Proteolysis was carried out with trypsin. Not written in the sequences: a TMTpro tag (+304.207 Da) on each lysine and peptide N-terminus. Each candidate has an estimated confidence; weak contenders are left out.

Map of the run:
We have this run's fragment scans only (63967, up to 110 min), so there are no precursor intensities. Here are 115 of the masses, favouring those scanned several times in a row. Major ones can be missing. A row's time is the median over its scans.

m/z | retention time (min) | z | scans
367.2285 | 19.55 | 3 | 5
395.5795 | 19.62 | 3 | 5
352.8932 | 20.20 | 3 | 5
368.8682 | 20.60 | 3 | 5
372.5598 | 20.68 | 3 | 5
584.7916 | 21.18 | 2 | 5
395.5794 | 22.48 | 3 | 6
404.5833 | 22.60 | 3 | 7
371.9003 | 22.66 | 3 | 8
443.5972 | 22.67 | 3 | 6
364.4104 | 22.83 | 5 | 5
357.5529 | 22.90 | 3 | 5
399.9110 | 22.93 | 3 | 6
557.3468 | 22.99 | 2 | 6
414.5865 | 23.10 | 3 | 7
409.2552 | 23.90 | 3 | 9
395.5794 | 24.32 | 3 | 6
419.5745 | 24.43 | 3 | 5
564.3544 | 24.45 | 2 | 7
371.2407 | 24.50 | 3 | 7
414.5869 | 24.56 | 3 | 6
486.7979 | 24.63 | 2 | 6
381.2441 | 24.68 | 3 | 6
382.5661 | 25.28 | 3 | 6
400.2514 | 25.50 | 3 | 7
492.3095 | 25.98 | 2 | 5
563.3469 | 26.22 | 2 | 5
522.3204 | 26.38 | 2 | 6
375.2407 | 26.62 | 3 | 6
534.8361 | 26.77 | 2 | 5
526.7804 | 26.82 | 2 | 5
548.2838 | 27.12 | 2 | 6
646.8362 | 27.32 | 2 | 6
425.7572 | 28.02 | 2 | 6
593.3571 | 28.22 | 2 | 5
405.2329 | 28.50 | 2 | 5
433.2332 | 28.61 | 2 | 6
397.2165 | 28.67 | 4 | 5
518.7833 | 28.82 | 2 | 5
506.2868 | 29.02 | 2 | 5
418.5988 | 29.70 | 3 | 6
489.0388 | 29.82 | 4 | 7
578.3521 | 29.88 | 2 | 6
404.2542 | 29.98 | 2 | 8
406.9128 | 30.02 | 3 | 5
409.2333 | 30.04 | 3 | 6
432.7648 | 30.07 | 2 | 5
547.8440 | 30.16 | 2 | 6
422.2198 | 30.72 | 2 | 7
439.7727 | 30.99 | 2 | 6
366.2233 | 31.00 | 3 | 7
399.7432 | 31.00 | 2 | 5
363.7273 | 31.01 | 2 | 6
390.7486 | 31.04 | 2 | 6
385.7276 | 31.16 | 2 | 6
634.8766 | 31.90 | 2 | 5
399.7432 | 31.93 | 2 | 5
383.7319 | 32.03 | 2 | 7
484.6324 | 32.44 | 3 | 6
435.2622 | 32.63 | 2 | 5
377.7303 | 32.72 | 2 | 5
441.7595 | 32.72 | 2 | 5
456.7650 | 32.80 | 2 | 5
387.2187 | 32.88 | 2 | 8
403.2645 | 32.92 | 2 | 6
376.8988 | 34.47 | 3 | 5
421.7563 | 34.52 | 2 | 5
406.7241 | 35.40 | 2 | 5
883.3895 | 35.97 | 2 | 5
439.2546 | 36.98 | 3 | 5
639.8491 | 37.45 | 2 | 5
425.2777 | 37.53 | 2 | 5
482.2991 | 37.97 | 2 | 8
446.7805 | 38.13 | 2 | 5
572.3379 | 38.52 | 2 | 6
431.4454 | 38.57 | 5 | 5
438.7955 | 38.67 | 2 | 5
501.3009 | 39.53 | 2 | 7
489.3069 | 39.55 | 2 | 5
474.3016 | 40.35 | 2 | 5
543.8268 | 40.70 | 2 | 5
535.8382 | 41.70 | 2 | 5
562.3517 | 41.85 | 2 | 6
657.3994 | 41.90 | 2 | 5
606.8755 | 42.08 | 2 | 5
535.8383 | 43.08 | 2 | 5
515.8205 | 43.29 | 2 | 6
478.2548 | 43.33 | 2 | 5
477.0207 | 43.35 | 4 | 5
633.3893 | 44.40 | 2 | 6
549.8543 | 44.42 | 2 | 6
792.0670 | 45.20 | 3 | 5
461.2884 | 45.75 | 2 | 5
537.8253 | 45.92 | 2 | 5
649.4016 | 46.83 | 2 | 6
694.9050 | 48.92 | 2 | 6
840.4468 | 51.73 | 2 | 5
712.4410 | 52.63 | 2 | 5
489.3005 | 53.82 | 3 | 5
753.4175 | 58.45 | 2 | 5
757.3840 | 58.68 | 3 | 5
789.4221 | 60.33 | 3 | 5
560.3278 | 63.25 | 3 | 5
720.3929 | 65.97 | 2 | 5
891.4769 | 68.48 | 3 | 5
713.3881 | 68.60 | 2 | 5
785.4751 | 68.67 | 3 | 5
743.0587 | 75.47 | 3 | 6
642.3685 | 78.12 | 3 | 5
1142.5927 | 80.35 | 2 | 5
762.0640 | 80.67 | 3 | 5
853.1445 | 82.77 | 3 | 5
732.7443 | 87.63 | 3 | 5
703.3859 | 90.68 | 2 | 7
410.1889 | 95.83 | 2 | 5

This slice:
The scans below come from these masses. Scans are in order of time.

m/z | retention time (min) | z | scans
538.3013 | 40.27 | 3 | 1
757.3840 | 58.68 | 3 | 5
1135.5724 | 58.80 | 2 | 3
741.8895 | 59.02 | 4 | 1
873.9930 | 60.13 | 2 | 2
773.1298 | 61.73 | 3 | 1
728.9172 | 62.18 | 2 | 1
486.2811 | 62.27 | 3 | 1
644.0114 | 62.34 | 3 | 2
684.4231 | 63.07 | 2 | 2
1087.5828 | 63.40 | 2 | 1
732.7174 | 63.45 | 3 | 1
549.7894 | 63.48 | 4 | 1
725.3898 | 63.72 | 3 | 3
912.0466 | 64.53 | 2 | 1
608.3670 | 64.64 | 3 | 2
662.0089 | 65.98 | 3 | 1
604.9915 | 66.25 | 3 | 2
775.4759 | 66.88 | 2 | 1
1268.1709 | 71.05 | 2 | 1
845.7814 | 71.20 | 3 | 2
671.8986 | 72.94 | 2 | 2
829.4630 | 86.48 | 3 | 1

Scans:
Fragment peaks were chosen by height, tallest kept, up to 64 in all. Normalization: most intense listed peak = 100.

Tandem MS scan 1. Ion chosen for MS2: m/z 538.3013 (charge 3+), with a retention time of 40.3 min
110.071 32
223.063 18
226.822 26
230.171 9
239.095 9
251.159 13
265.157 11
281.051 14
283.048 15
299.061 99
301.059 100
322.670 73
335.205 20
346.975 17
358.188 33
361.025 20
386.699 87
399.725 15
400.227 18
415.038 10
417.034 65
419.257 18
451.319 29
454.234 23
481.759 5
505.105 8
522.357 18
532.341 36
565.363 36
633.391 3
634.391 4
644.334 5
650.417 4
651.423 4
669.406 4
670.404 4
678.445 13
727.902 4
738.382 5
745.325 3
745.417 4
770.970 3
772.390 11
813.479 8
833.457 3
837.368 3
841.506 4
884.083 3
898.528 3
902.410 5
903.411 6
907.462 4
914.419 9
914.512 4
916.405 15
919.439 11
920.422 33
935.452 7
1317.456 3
Proposed sequence: SHDAGYINK (99%)
Peak assignments: 110.07 [imm H]; 265.16 [b2++]; 322.67 [b3++]; 358.19 [b4++]; 386.70 [b5++]; 451.32 [y1]; 565.36 [y2]; 644.33 [b3]; 678.45 [y3]; 772.39 [b5]; 841.51 [y4]; 898.53 [y5]; 907.46 [a6]; 935.45 [b6]

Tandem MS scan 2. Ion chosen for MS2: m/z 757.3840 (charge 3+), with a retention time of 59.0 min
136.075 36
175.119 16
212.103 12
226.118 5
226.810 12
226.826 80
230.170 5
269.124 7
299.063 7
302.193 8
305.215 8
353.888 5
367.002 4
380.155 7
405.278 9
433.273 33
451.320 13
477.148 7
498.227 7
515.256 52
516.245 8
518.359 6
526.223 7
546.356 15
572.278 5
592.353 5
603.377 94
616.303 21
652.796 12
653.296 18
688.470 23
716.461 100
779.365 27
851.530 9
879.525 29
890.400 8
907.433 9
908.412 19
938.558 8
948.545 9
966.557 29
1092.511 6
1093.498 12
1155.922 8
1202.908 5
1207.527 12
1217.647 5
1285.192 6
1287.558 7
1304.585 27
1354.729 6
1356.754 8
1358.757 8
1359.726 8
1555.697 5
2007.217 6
Proposed sequence: QIGIYSPNGQQ(+0.98)YTPQDR (45%); else QIGIYSPN(+0.98)GQQYTPQDR (35%); else QIGIYSPNGQ(+0.98)QYTPQDR (20%)
Too few site-determining ions to place the modification firmly.
Peak assignments, taking the likeliest candidate: 136.08 [imm Y]; 175.12 [y1]; 212.10 [internal PN]; 226.12 [internal PQ]; 269.12 [internal PNG]; 305.22 [cleaved tag]; 405.28 [a1]; 433.27 [b1]; 498.23 [y4-NH3]; 515.26 [y4]; 518.36 [a2]; 526.22 [internal PNGQQ(+0.98)]; 546.36 [b2]; 603.38 [b3]; 616.30 [y5]; 652.80 [y11++]; 653.30 [y11++ 13C]; 688.47 [a4]; 716.46 [b4]; 779.37 [y6]; 851.53 [a5]; 879.53 [b5]; 890.40 [y7-H2O]; 908.41 [y7]; 938.56 [a6]; 948.55 [b6-H2O]; 966.56 [b6]; 1093.50 [y9]; 1207.53 [y10]; 1217.65 [b9-NH3]; 1287.56 [y11-NH3]; 1304.59 [y11]

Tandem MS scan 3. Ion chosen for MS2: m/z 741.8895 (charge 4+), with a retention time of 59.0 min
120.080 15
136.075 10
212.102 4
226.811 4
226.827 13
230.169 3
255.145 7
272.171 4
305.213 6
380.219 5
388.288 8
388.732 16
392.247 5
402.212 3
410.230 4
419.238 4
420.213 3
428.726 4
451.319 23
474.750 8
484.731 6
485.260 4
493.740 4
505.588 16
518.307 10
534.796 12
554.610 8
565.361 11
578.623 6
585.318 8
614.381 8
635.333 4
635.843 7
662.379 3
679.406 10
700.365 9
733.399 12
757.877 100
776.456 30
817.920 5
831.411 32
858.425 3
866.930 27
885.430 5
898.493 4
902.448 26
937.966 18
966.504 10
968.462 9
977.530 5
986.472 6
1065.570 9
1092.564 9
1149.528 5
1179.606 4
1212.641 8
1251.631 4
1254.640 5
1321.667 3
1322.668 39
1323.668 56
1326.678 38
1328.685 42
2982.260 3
Proposed sequence: RHDGQAVTTEDFAAAISNPNNK (99%)
Peak assignments: 120.08 [imm F]; 212.10 [internal NP]; 305.21 [cleaved tag]; 380.22 [y4-NH3++]; 388.73 [y4++]; 451.32 [y1]; 485.26 [b6++]; 505.59 [b11+++]; 534.80 [b7++]; 554.61 [b12+++]; 565.36 [y2]; 585.32 [b8++]; 635.84 [b9++]; 662.38 [y3-NH3]; 679.41 [y3]; 700.37 [b10++]; 757.88 [b11++]; 776.46 [y4]; 831.41 [b12++]; 858.43 [b13-NH3++]; 866.93 [b13++]; 902.45 [b14++]; 937.97 [b15++]; 977.53 [y6]
Likely also present: SSASVTEVFPR (2+), giving 272.17 [y2]; 419.24 [y3]; 518.31 [y4]; 966.50 [b7]; 1065.57 [b8]; 1092.56 [y10]; 1212.64 [b9]

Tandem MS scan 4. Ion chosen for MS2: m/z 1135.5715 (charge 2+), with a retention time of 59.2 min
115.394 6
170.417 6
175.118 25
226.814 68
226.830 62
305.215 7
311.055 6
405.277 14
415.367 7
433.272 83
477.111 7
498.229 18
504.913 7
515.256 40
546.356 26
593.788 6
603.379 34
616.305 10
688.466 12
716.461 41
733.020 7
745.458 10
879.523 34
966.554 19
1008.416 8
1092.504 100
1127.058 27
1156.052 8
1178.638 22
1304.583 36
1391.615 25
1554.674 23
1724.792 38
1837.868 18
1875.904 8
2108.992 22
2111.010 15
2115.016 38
Proposed sequence: QIGIYSPN(+0.98)GQQYTPQDR (99%)
Peak assignments: 175.12 [y1]; 305.22 [cleaved tag]; 405.28 [a1]; 433.27 [b1]; 498.23 [y4-NH3]; 515.26 [y4]; 546.36 [b2]; 603.38 [b3]; 616.31 [y5]; 688.47 [a4]; 716.46 [b4]; 879.52 [b5]; 966.55 [b6]; 1092.50 [y9]; 1127.06 [precursor-NH3++]; 1178.64 [b8]; 1304.58 [y11]; 1391.62 [y12]; 1554.67 [y13]; 1724.79 [y15]; 1837.87 [y16]

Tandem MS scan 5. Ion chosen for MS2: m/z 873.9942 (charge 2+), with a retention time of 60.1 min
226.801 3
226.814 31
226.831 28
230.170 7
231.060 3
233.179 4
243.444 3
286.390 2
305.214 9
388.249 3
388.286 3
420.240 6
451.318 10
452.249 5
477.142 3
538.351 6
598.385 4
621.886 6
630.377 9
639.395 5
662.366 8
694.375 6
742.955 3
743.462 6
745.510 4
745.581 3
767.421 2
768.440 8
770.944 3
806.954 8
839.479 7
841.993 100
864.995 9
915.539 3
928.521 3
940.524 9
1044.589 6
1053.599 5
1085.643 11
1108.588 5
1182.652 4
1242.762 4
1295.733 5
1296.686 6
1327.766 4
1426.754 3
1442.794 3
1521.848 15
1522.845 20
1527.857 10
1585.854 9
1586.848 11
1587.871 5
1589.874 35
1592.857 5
Proposed sequence: M(+15.99)LELTAETSK (99%)
Peak assignments: 305.21 [cleaved tag]; 420.24 [y5++]; 451.32 [y1]; 452.25 [b1]; 538.35 [y2]; 630.38 [b3-CH4SO]; 639.40 [y3]; 694.38 [b3]; 743.46 [b4-CH4SO]; 768.44 [y4]; 839.48 [y5]; 841.99 [precursor-CH4SO++]; 865.00 [precursor-H2O++]; 915.54 [b6-CH4SO]; 940.52 [y6]; 1044.59 [b7-CH4SO]; 1053.60 [y7]; 1108.59 [b7]; 1182.65 [y8]; 1295.73 [y9]

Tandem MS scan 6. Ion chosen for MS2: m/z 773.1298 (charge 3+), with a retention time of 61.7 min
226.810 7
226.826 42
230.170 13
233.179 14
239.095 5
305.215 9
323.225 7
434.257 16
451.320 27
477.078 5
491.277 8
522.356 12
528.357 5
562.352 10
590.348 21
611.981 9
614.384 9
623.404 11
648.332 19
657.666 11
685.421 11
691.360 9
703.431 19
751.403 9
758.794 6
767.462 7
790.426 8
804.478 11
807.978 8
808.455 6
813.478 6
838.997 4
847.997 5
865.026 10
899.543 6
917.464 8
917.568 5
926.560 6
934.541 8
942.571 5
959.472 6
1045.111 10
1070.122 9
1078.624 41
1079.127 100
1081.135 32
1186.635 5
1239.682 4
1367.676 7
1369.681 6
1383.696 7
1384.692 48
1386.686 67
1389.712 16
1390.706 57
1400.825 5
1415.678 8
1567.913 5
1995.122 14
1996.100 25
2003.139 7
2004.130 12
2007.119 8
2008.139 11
Proposed sequence: EGVITIEESKTAK (99%)
Peak assignments: 305.22 [cleaved tag]; 434.26 [b1]; 451.32 [y1]; 491.28 [b2]; 522.36 [y2]; 528.36 [y4++]; 562.35 [a3]; 590.35 [b3]; 623.40 [y3]; 685.42 [b4-H2O]; 703.43 [b4]; 767.46 [precursor-NH3+++]; 804.48 [b5]; 807.98 [y9++]; 839.00 [b10-H2O++]; 848.00 [b10++]; 917.57 [b6]; 942.57 [y12++]; 1400.83 [y7]

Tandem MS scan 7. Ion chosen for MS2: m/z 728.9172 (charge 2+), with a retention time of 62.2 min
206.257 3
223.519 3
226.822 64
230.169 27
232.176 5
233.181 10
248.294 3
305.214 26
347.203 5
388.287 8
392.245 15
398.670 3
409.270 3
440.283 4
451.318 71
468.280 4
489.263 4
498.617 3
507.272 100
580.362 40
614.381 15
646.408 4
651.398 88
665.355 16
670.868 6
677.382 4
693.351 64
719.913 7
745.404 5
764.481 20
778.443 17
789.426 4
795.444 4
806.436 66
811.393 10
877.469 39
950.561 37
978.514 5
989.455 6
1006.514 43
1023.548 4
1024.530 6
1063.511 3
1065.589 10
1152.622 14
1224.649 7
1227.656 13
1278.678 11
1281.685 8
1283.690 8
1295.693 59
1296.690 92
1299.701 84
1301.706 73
Proposed sequence: SDWIAEK (99%)
Peak assignments: 305.21 [cleaved tag]; 392.25 [b1]; 451.32 [y1]; 489.26 [b2-H2O]; 507.27 [b2]; 580.36 [y2]; 651.40 [y3]; 665.36 [a3]; 693.35 [b3]; 719.91 [precursor-H2O++]; 764.48 [y4]; 778.44 [a4]; 806.44 [b4]; 877.47 [b5]; 950.56 [y5]; 978.51 [a6]; 1006.51 [b6]; 1065.59 [y6]

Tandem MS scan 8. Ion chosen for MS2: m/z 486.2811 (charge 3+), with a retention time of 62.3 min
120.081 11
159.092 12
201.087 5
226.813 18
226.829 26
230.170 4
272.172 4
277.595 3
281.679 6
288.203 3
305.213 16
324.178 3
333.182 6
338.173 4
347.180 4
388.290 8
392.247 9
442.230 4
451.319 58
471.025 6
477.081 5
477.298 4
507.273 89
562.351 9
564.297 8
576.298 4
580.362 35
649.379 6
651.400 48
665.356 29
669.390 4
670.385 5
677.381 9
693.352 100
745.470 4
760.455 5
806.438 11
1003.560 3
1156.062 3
The same neutral mass as scan 7, in a different charge state and at about the same time. The peaks in common include that scan's b1, b2, b3, b4, y1, y2 and y3.
Proposed sequence: SDWIAEK (99%)
Peak assignments: 159.09 [imm W]; 201.09 [internal AE]; 281.68 [y2-H2O++]; 305.21 [cleaved tag]; 392.25 [b1]; 451.32 [y1]; 507.27 [b2]; 562.35 [y2-H2O]; 580.36 [y2]; 651.40 [y3]; 665.36 [a3]; 693.35 [b3]; 806.44 [b4]

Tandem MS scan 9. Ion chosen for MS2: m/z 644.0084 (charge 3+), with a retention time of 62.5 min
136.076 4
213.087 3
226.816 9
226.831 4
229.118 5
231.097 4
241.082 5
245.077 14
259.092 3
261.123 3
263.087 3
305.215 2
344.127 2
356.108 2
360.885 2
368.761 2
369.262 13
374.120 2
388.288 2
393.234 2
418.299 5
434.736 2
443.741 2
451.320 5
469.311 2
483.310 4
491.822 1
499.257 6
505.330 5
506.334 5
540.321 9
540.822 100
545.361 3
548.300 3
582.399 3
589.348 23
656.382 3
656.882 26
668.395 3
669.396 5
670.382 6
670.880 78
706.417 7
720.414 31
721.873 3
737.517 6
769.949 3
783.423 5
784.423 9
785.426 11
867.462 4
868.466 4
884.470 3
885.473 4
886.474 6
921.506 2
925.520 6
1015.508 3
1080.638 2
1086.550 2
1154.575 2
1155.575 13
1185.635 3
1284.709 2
Proposed sequence: KPMDPYVVEED (99%)
Peak assignments: 136.08 [imm Y]; 213.09 [internal DP]; 229.12 [internal VE]; 231.10 [internal EE-CO]; 241.08 [internal EE-H2O]; 245.08 [y2-H2O]; 259.09 [internal EE]; 261.12 [internal PY]; 263.09 [y2]; 305.22 [cleaved tag]; 344.13 [internal PMD]; 369.26 [b1++]; 374.12 [y3-H2O]; 483.31 [b3++]; 540.82 [b4++]; 589.35 [b5++]; 670.88 [b6++]; 720.41 [b7++]; 737.52 [b1]; 769.95 [b8++]; 1080.64 [b4]

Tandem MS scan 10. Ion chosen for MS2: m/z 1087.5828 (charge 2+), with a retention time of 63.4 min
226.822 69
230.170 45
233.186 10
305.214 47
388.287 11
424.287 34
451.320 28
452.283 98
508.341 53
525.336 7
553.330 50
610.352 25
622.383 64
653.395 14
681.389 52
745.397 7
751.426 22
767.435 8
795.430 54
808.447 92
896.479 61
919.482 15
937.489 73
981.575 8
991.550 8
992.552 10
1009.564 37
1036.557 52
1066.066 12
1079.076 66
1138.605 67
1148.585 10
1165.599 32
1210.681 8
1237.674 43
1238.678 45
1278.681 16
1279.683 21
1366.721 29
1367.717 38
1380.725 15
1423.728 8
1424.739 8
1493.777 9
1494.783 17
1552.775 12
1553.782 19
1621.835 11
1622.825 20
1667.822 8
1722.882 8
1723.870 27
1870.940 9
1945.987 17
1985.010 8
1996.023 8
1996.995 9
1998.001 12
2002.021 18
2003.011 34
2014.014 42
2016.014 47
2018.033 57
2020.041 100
Proposed sequence: FTGANTLEVEGENGK (99%)
Peak assignments: 305.21 [cleaved tag]; 424.29 [a1]; 451.32 [y1]; 452.28 [b1]; 508.34 [y2]; 525.34 [a2]; 553.33 [b2]; 610.35 [b3]; 622.38 [y3]; 653.40 [a4]; 681.39 [b4]; 751.43 [y4]; 767.44 [a5]; 795.43 [b5]; 808.45 [y5]; 896.48 [b6]; 919.48 [y6-H2O]; 937.49 [y6]; 981.58 [a7]; 991.55 [b7-H2O]; 992.55 [b7-H2O 13C]; 1009.56 [b7]; 1036.56 [y7]; 1079.08 [precursor-NH3++]; 1138.61 [b8]; 1148.59 [y8-NH3]; 1165.60 [y8]; 1237.67 [b9]; 1238.68 [b9 13C]; 1278.68 [y9]; 1279.68 [y9 13C]; 1366.72 [b10]; 1367.72 [b10 13C]; 1423.73 [b11]; 1424.74 [b11 13C]; 1493.78 [y11]; 1552.78 [b12]; 1553.78 [b12 13C]; 1621.84 [y13]; 1622.83 [y13 13C]; 1722.88 [y14]

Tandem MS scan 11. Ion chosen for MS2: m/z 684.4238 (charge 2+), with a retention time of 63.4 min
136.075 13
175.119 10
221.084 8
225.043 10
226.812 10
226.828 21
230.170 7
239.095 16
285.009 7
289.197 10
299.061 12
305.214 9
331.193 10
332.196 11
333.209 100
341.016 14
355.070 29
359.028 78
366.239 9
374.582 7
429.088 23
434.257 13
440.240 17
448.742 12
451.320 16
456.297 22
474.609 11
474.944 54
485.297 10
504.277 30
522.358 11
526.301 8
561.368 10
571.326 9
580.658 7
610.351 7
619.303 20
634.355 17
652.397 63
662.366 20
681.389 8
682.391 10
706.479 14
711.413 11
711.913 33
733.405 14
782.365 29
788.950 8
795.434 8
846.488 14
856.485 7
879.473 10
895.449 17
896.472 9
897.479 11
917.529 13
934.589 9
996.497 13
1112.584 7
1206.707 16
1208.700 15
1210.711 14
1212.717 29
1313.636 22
Proposed sequence: ELDALAK (90%)
Peak assignments: 305.21 [cleaved tag]; 434.26 [b1]; 451.32 [y1]; 522.36 [y2]; 662.37 [b3]; 706.48 [y4]; 733.41 [b4]; 846.49 [b5]; 917.53 [b6]; 934.59 [y6]

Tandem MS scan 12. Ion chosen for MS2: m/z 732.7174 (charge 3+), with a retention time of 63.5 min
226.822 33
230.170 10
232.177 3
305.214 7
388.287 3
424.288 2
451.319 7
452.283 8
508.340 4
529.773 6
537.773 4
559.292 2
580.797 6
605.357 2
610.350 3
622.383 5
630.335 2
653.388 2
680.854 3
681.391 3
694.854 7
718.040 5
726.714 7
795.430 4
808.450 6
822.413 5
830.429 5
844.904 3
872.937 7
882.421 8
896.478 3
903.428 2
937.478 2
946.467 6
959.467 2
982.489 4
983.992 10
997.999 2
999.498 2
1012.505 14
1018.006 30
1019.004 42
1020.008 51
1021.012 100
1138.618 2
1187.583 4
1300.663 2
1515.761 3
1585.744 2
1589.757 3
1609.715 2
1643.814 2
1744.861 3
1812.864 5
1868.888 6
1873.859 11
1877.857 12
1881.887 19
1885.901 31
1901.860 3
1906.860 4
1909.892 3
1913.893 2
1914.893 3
Relative to scan 10, this peptide measures about 21.98 Da heavier. Recurring here: scan 10's b3, b4, b5, b6, y1, y2, y3 and y5. Moved by the same mass: that scan's y6 to 959.47, y8 to 1187.58, y9 to 1300.66, y11 to 1515.76, y13 to 1643.81.
Proposed sequence: FTGANTLEVEGENGK, carrying a sodium ion in place of a proton (+21.982 Da) at an undetermined site (90%)
Peak assignments: 305.21 [cleaved tag]; 424.29 [a1]; 451.32 [y1]; 452.28 [b1]; 508.34 [y2]; 529.77 [y7++]; 605.36 [y3-NH3]; 610.35 [b3]; 622.38 [y3]; 653.39 [a4]; 681.39 [b4]; 726.71 [precursor-H2O+++]; 795.43 [b5]; 808.45 [y5]; 822.41 [y13++]; 872.94 [y14++]; 896.48 [b6]; 959.47 [y6]; 1187.58 [y8]; 1300.66 [y9]; 1515.76 [y11]; 1643.81 [y13]; 1744.86 [y14]

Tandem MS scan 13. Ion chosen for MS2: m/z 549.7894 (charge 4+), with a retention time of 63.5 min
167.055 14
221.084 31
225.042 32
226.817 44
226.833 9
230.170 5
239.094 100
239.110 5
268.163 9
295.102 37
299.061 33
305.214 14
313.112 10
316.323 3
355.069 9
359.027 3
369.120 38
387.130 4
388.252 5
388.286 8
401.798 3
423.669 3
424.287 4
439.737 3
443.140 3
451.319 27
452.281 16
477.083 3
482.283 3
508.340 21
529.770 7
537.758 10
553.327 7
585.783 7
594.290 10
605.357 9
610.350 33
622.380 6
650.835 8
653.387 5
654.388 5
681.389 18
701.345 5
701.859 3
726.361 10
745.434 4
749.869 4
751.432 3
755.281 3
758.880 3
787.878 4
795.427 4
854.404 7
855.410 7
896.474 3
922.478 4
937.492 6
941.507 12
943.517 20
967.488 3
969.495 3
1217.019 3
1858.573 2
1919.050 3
Same neutral mass as scan 12, in a different charge state and at about the same time. The peaks in common include scan 12's b3, b4, b5, b6, y1, y2, y3 and y7++.
Proposed sequence: FTGANTLEVEGENGK plus a sodium ion in place of a proton (+21.982 Da), site not determined (90%)
Peak assignments: 305.21 [cleaved tag]; 424.29 [a1]; 451.32 [y1]; 452.28 [b1]; 508.34 [y2]; 529.77 [y7++]; 553.33 [b2]; 585.78 [y8-NH3++]; 594.29 [y8++]; 605.36 [y3-NH3]; 610.35 [b3]; 622.38 [y3]; 650.84 [y9++]; 653.39 [a4]; 681.39 [b4]; 749.87 [y11-NH3++]; 751.43 [y4]; 795.43 [b5]; 896.47 [b6]

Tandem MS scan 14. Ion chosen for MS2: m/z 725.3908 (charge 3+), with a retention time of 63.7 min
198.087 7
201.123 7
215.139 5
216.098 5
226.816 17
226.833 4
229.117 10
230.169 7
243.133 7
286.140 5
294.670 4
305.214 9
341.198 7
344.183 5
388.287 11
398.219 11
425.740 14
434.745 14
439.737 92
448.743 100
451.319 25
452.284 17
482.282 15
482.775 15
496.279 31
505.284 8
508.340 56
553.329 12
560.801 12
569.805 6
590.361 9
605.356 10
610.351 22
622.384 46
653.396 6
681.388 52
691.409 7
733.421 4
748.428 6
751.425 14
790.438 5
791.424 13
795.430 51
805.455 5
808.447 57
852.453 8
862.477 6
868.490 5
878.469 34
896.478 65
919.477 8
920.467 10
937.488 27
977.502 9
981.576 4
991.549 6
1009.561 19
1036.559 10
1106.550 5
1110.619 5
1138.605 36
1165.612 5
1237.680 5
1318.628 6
Same neutral mass as scan 10, in a different charge state and at about the same time. The peaks in common include that scan's b9, y1, y2, y3, y4, y5, y6 and y7.
Proposed sequence: FTGANTLEVEGENGK (99%)
Peak assignments: 198.09 [internal NT-H2O]; 201.12 [internal EV-CO]; 215.14 [internal TL]; 216.10 [internal NT]; 229.12 [internal EV]; 243.13 [internal LE]; 286.14 [internal VEG]; 305.21 [cleaved tag]; 344.18 [internal TLE]; 451.32 [y1]; 452.28 [b1]; 508.34 [y2]; 553.33 [b2]; 605.36 [y3-NH3]; 610.35 [b3]; 622.38 [y3]; 653.40 [a4]; 681.39 [b4]; 733.42 [y4-H2O]; 751.43 [y4]; 790.44 [y5-H2O]; 791.42 [y5-NH3]; 795.43 [b5]; 808.45 [y5]; 878.47 [b6-H2O]; 896.48 [b6]; 919.48 [y6-H2O]; 920.47 [y6-NH3]; 937.49 [y6]; 991.55 [b7-H2O]; 1009.56 [b7]; 1036.56 [y7]; 1138.61 [b8]; 1237.68 [b9]

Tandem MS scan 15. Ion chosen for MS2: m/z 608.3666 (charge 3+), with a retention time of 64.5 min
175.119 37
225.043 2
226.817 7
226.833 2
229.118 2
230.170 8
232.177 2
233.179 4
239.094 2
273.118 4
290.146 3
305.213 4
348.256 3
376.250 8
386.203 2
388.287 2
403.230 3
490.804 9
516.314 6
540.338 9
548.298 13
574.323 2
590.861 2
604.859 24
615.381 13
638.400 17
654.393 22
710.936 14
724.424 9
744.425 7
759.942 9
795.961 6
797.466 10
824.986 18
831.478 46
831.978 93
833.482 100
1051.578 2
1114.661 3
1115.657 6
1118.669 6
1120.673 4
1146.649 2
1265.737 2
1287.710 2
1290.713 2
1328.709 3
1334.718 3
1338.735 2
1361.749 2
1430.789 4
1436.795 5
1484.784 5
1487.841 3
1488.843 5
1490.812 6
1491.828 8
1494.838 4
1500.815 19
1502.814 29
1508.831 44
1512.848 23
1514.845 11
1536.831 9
Proposed sequence: AGDKVEVLIDR (99%)
Peak assignments: 175.12 [y1]; 273.12 [y2-NH3]; 290.15 [y2]; 305.21 [cleaved tag]; 348.26 [a1]; 376.25 [b1]; 386.20 [y3-NH3]; 403.23 [y3]; 490.80 [b4++]; 516.31 [y4]; 540.34 [b5++]; 548.30 [b3]; 604.86 [b6++]; 615.38 [y5]; 638.40 [y8++]; 654.39 [b7++]; 710.94 [b8++]; 724.42 [y10++]; 744.43 [y6]; 824.99 [b10++]

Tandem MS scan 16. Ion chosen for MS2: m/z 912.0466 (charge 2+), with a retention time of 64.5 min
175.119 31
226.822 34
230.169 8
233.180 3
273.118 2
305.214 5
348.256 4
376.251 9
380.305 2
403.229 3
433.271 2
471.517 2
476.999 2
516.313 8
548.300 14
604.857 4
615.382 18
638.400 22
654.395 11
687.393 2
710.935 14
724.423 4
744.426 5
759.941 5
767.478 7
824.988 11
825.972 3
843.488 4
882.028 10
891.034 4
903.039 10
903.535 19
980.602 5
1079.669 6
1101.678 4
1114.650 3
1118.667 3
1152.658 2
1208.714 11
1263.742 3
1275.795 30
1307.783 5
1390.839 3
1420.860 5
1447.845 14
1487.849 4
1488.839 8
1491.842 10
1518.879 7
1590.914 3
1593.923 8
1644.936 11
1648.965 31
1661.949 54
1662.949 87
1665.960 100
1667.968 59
The same neutral mass as scan 15, at another charge and at about the same time. Shared peaks include that scan's b10++, y1, y3, y4, y5, y6, y8++ and y10++.
Proposed sequence: AGDKVEVLIDR (99%)
Peak assignments: 175.12 [y1]; 273.12 [y2-NH3]; 305.21 [cleaved tag]; 348.26 [a1]; 376.25 [b1]; 403.23 [y3]; 433.27 [b2]; 516.31 [y4]; 548.30 [b3]; 604.86 [b6++]; 615.38 [y5]; 638.40 [y8++]; 654.40 [b7++]; 687.39 [y9-NH3++]; 710.94 [b8++]; 724.42 [y10++]; 744.43 [y6]; 767.48 [b9++]; 824.99 [b10++]; 843.49 [y7]; 903.04 [precursor-H2O++]; 903.54 [precursor-NH3++]; 980.60 [b4]; 1079.67 [b5]; 1208.71 [b6]; 1275.80 [y8]; 1307.78 [b7]; 1420.86 [b8]; 1447.85 [y10]; 1648.97 [b10]

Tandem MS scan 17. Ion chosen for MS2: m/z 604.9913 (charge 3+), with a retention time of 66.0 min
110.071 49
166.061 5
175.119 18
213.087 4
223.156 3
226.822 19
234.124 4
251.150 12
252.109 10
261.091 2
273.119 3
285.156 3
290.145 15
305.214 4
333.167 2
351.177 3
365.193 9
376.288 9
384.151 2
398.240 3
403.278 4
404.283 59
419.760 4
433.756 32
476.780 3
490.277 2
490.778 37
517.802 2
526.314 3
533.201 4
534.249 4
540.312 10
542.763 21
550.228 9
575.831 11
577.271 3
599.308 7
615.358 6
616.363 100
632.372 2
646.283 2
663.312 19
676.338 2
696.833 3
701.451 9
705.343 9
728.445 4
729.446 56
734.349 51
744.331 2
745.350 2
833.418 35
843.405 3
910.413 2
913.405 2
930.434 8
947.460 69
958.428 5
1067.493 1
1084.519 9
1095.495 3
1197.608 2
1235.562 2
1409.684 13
Proposed sequence: VPDIHNVALMEDR (99%)
Peak assignments: 110.07 [imm H]; 175.12 [y1]; 213.09 [internal PD]; 223.16 [internal IH-CO]; 251.15 [internal IH]; 252.11 [internal HN]; 261.09 [internal ME]; 273.12 [y2-NH3]; 285.16 [internal NVA]; 290.15 [y2]; 305.21 [cleaved tag]; 351.18 [internal HNV]; 365.19 [internal IHN]; 376.29 [a1]; 398.24 [internal NVAL]; 404.28 [b1]; 433.76 [b5++]; 490.78 [b6++]; 533.20 [y4-NH3]; 534.25 [y9-NH3++]; 540.31 [b7++]; 542.76 [y9++]; 550.23 [y4]; 575.83 [b8++]; 577.27 [internal PDIHN]; 599.31 [y10++]; 616.36 [b3]; 632.37 [b9++]; 646.28 [y5-NH3]; 663.31 [y5]; 676.34 [internal PDIHNV]; 696.83 [y12-NH3++]; 701.45 [a4]; 705.34 [y12++]; 729.45 [b4]; 734.35 [y6]; 833.42 [y7]; 930.43 [y8-NH3]; 947.46 [y8]; 1067.49 [y9-NH3]; 1084.52 [y9]; 1197.61 [y10]; 1409.68 [y12]

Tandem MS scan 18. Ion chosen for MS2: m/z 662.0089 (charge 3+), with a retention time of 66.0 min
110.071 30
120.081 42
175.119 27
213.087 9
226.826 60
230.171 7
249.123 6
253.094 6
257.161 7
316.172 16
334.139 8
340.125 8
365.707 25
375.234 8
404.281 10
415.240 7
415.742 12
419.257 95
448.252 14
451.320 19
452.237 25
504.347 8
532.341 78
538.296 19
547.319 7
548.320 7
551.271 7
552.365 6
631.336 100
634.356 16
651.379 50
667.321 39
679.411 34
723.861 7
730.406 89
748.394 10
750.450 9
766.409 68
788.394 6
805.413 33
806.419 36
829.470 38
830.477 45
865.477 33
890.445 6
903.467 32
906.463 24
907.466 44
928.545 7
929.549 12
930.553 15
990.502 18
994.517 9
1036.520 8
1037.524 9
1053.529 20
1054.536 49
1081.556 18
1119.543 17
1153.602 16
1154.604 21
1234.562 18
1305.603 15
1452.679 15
Proposed sequence: NIFADESHDIYTVR (99%)
Peak assignments: 110.07 [imm H]; 120.08 [imm F]; 175.12 [y1]; 253.09 [internal HD]; 257.16 [y2-NH3]; 334.14 [internal FAD]; 340.13 [internal SHD]; 375.23 [y3]; 419.26 [b1]; 452.24 [y7++]; 504.35 [a2]; 532.34 [b2]; 538.30 [y4]; 551.27 [y9-H2O++]; 634.36 [y5-NH3]; 651.38 [y5]; 667.32 [b9++]; 679.41 [b3]; 723.86 [b10++]; 748.39 [y6-H2O]; 750.45 [b4]; 766.41 [y6]; 865.48 [b5]; 903.47 [y7]; 990.50 [y8]; 994.52 [b6]; 1081.56 [b7]; 1119.54 [y9]; 1234.56 [y10]; 1305.60 [y11]; 1452.68 [y12]
Likely also present: NPDVVVFTGNSVSSVR (3+), giving 448.25 [y4]; 547.32 [y5]; 631.34 [b3]; 730.41 [b4]; 805.41 [y8]; 829.47 [b5]; 906.46 [y9]; 928.55 [b6]; 1053.53 [y10]

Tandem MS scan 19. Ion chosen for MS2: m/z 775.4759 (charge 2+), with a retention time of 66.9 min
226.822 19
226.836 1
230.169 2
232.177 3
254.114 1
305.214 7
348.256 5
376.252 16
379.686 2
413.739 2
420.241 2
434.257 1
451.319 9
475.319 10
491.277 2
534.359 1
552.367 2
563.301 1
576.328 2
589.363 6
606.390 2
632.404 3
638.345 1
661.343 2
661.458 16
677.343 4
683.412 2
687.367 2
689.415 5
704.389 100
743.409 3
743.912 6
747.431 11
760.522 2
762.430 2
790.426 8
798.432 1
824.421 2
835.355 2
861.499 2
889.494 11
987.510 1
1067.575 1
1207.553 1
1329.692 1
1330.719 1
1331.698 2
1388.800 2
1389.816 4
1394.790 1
Proposed sequence: EENLVPLK (99%)
Peak assignments: 305.21 [cleaved tag]; 434.26 [b1]; 451.32 [y1]; 563.30 [b2]; 661.46 [y3]; 677.34 [b3]; 760.52 [y4]; 762.43 [a4]; 790.43 [b4]; 861.50 [a5]; 889.49 [b5]

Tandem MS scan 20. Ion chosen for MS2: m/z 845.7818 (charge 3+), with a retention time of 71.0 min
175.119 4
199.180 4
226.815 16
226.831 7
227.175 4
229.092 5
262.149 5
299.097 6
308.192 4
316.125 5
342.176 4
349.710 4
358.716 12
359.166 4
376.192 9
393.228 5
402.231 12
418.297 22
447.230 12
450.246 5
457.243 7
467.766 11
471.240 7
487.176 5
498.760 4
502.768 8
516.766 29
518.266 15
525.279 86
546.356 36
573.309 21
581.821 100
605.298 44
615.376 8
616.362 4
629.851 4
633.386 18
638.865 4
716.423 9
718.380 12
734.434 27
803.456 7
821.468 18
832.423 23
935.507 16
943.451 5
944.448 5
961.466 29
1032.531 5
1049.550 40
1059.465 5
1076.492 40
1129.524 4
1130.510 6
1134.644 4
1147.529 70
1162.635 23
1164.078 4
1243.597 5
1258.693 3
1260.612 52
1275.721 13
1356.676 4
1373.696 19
Proposed sequence: LQSTSNNLLIADENLSAANSR (99%)
Peak assignments: 175.12 [y1]; 199.18 [internal LL-CO]; 227.18 [internal LL]; 229.09 [internal NN]; 262.15 [y2]; 316.13 [internal SNN]; 342.18 [internal NNL]; 359.17 [y3-NH3]; 376.19 [y3]; 418.30 [b1]; 447.23 [y4]; 518.27 [y5]; 546.36 [b2]; 605.30 [y6]; 615.38 [b3-H2O]; 616.36 [b3-NH3]; 633.39 [b3]; 716.42 [b4-H2O]; 718.38 [y7]; 734.43 [b4]; 803.46 [b5-H2O]; 821.47 [b5]; 832.42 [y8]; 935.51 [b6]; 943.45 [y9-H2O]; 944.45 [y9-NH3]; 961.47 [y9]; 1032.53 [b7-NH3]; 1049.55 [b7]; 1059.47 [y10-NH3]; 1076.49 [y10]; 1129.52 [y11-H2O]; 1130.51 [y11-NH3]; 1134.64 [a8]; 1147.53 [y11]; 1162.64 [b8]; 1243.60 [y12-NH3]; 1258.69 [b9-NH3]; 1260.61 [y12]; 1275.72 [b9]; 1356.68 [y13-NH3]; 1373.70 [y13]

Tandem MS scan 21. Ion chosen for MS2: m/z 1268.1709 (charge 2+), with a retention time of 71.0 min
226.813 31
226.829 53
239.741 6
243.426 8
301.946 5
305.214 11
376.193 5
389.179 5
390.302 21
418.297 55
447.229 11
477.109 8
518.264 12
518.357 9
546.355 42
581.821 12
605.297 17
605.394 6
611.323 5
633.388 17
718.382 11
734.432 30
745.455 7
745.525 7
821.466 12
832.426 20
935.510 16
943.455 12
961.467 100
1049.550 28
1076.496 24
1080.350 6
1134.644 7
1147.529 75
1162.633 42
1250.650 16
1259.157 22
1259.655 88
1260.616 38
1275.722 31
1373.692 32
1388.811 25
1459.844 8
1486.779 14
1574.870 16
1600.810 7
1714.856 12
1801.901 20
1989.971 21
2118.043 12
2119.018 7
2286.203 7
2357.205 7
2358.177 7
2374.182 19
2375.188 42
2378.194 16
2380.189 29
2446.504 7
Same neutral mass as scan 20, in a different charge state and at about the same time. Shared peaks include that scan's y6, y7, y8, y9, y10, y11, y12 and y13.
Proposed sequence: LQSTSNNLLIADENLSAANSR (99%)
Peak assignments: 305.21 [cleaved tag]; 376.19 [y3]; 390.30 [a1]; 418.30 [b1]; 447.23 [y4]; 518.26 [y5]; 518.36 [a2]; 546.36 [b2]; 605.30 [y6]; 605.39 [a3]; 633.39 [b3]; 718.38 [y7]; 734.43 [b4]; 821.47 [b5]; 832.43 [y8]; 935.51 [b6]; 943.46 [y9-H2O]; 961.47 [y9]; 1049.55 [b7]; 1076.50 [y10]; 1134.64 [a8]; 1147.53 [y11]; 1162.63 [b8]; 1259.16 [precursor-H2O++]; 1259.66 [precursor-NH3++]; 1260.62 [y12]; 1275.72 [b9]; 1373.69 [y13]; 1388.81 [b10]; 1459.84 [b11]; 1486.78 [y14]; 1574.87 [b12]; 1600.81 [y15]; 1714.86 [y16]; 1801.90 [y17]; 1989.97 [y19]; 2118.04 [y20]

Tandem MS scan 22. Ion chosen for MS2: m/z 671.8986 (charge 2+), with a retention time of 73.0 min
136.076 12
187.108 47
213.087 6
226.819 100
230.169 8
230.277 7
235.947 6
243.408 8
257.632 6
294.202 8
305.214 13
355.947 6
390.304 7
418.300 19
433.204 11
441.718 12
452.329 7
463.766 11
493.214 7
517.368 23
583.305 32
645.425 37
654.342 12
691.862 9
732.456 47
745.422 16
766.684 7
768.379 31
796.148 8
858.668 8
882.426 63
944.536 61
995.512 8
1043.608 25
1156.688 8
Proposed sequence: IVQSPDVIPA (99%)
Peak assignments: 187.11 [y2]; 305.21 [cleaved tag]; 390.30 [a1]; 418.30 [b1]; 517.37 [b2]; 645.43 [b3]; 732.46 [b4]; 944.54 [b6]; 1043.61 [b7]; 1156.69 [b8]

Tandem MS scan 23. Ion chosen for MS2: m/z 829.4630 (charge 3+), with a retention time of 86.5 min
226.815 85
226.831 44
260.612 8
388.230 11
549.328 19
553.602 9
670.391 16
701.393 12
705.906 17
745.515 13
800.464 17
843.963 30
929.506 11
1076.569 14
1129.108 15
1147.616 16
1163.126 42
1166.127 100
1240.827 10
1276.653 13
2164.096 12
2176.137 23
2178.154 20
Proposed sequence: SGKSELEAFEVALENVR (99%)
Peak assignments: 388.23 [y3]; 549.33 [b5++]; 670.39 [b7++]; 701.39 [y6]; 705.91 [b8++]; 800.46 [y7]; 843.96 [b10++]; 929.51 [y8]; 1076.57 [y9]; 1147.62 [y10]; 1276.65 [y11]

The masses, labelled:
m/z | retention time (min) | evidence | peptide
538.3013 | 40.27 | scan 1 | SHDAGYINK
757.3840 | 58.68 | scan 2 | QIGIYSPNGQQ(+0.98)YTPQDR (site uncertain)
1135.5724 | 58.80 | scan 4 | QIGIYSPN(+0.98)GQQYTPQDR
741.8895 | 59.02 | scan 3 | RHDGQAVTTEDFAAAISNPNNK
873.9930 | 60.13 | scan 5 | M(+15.99)LELTAETSK
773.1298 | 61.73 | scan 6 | EGVITIEESKTAK
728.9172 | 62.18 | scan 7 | SDWIAEK
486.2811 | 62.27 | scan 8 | SDWIAEK
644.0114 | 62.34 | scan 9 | KPMDPYVVEED
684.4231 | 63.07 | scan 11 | ELDALAK
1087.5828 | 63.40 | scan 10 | FTGANTLEVEGENGK
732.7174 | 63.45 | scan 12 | FTGANTLEVEGENGK with a sodium ion in place of a proton (+21.982 Da) (unlocalised)
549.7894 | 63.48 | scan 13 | FTGANTLEVEGENGK and a sodium ion in place of a proton (+21.982 Da), position not fixed by the fragments
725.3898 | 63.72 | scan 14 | FTGANTLEVEGENGK
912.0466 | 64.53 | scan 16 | AGDKVEVLIDR
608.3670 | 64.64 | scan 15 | AGDKVEVLIDR
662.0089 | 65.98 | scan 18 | NIFADESHDIYTVR
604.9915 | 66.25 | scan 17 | VPDIHNVALMEDR
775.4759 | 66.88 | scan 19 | EENLVPLK
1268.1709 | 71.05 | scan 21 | LQSTSNNLLIADENLSAANSR
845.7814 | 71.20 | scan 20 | LQSTSNNLLIADENLSAANSR
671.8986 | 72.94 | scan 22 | IVQSPDVIPA
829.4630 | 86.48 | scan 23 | SGKSELEAFEVALENVR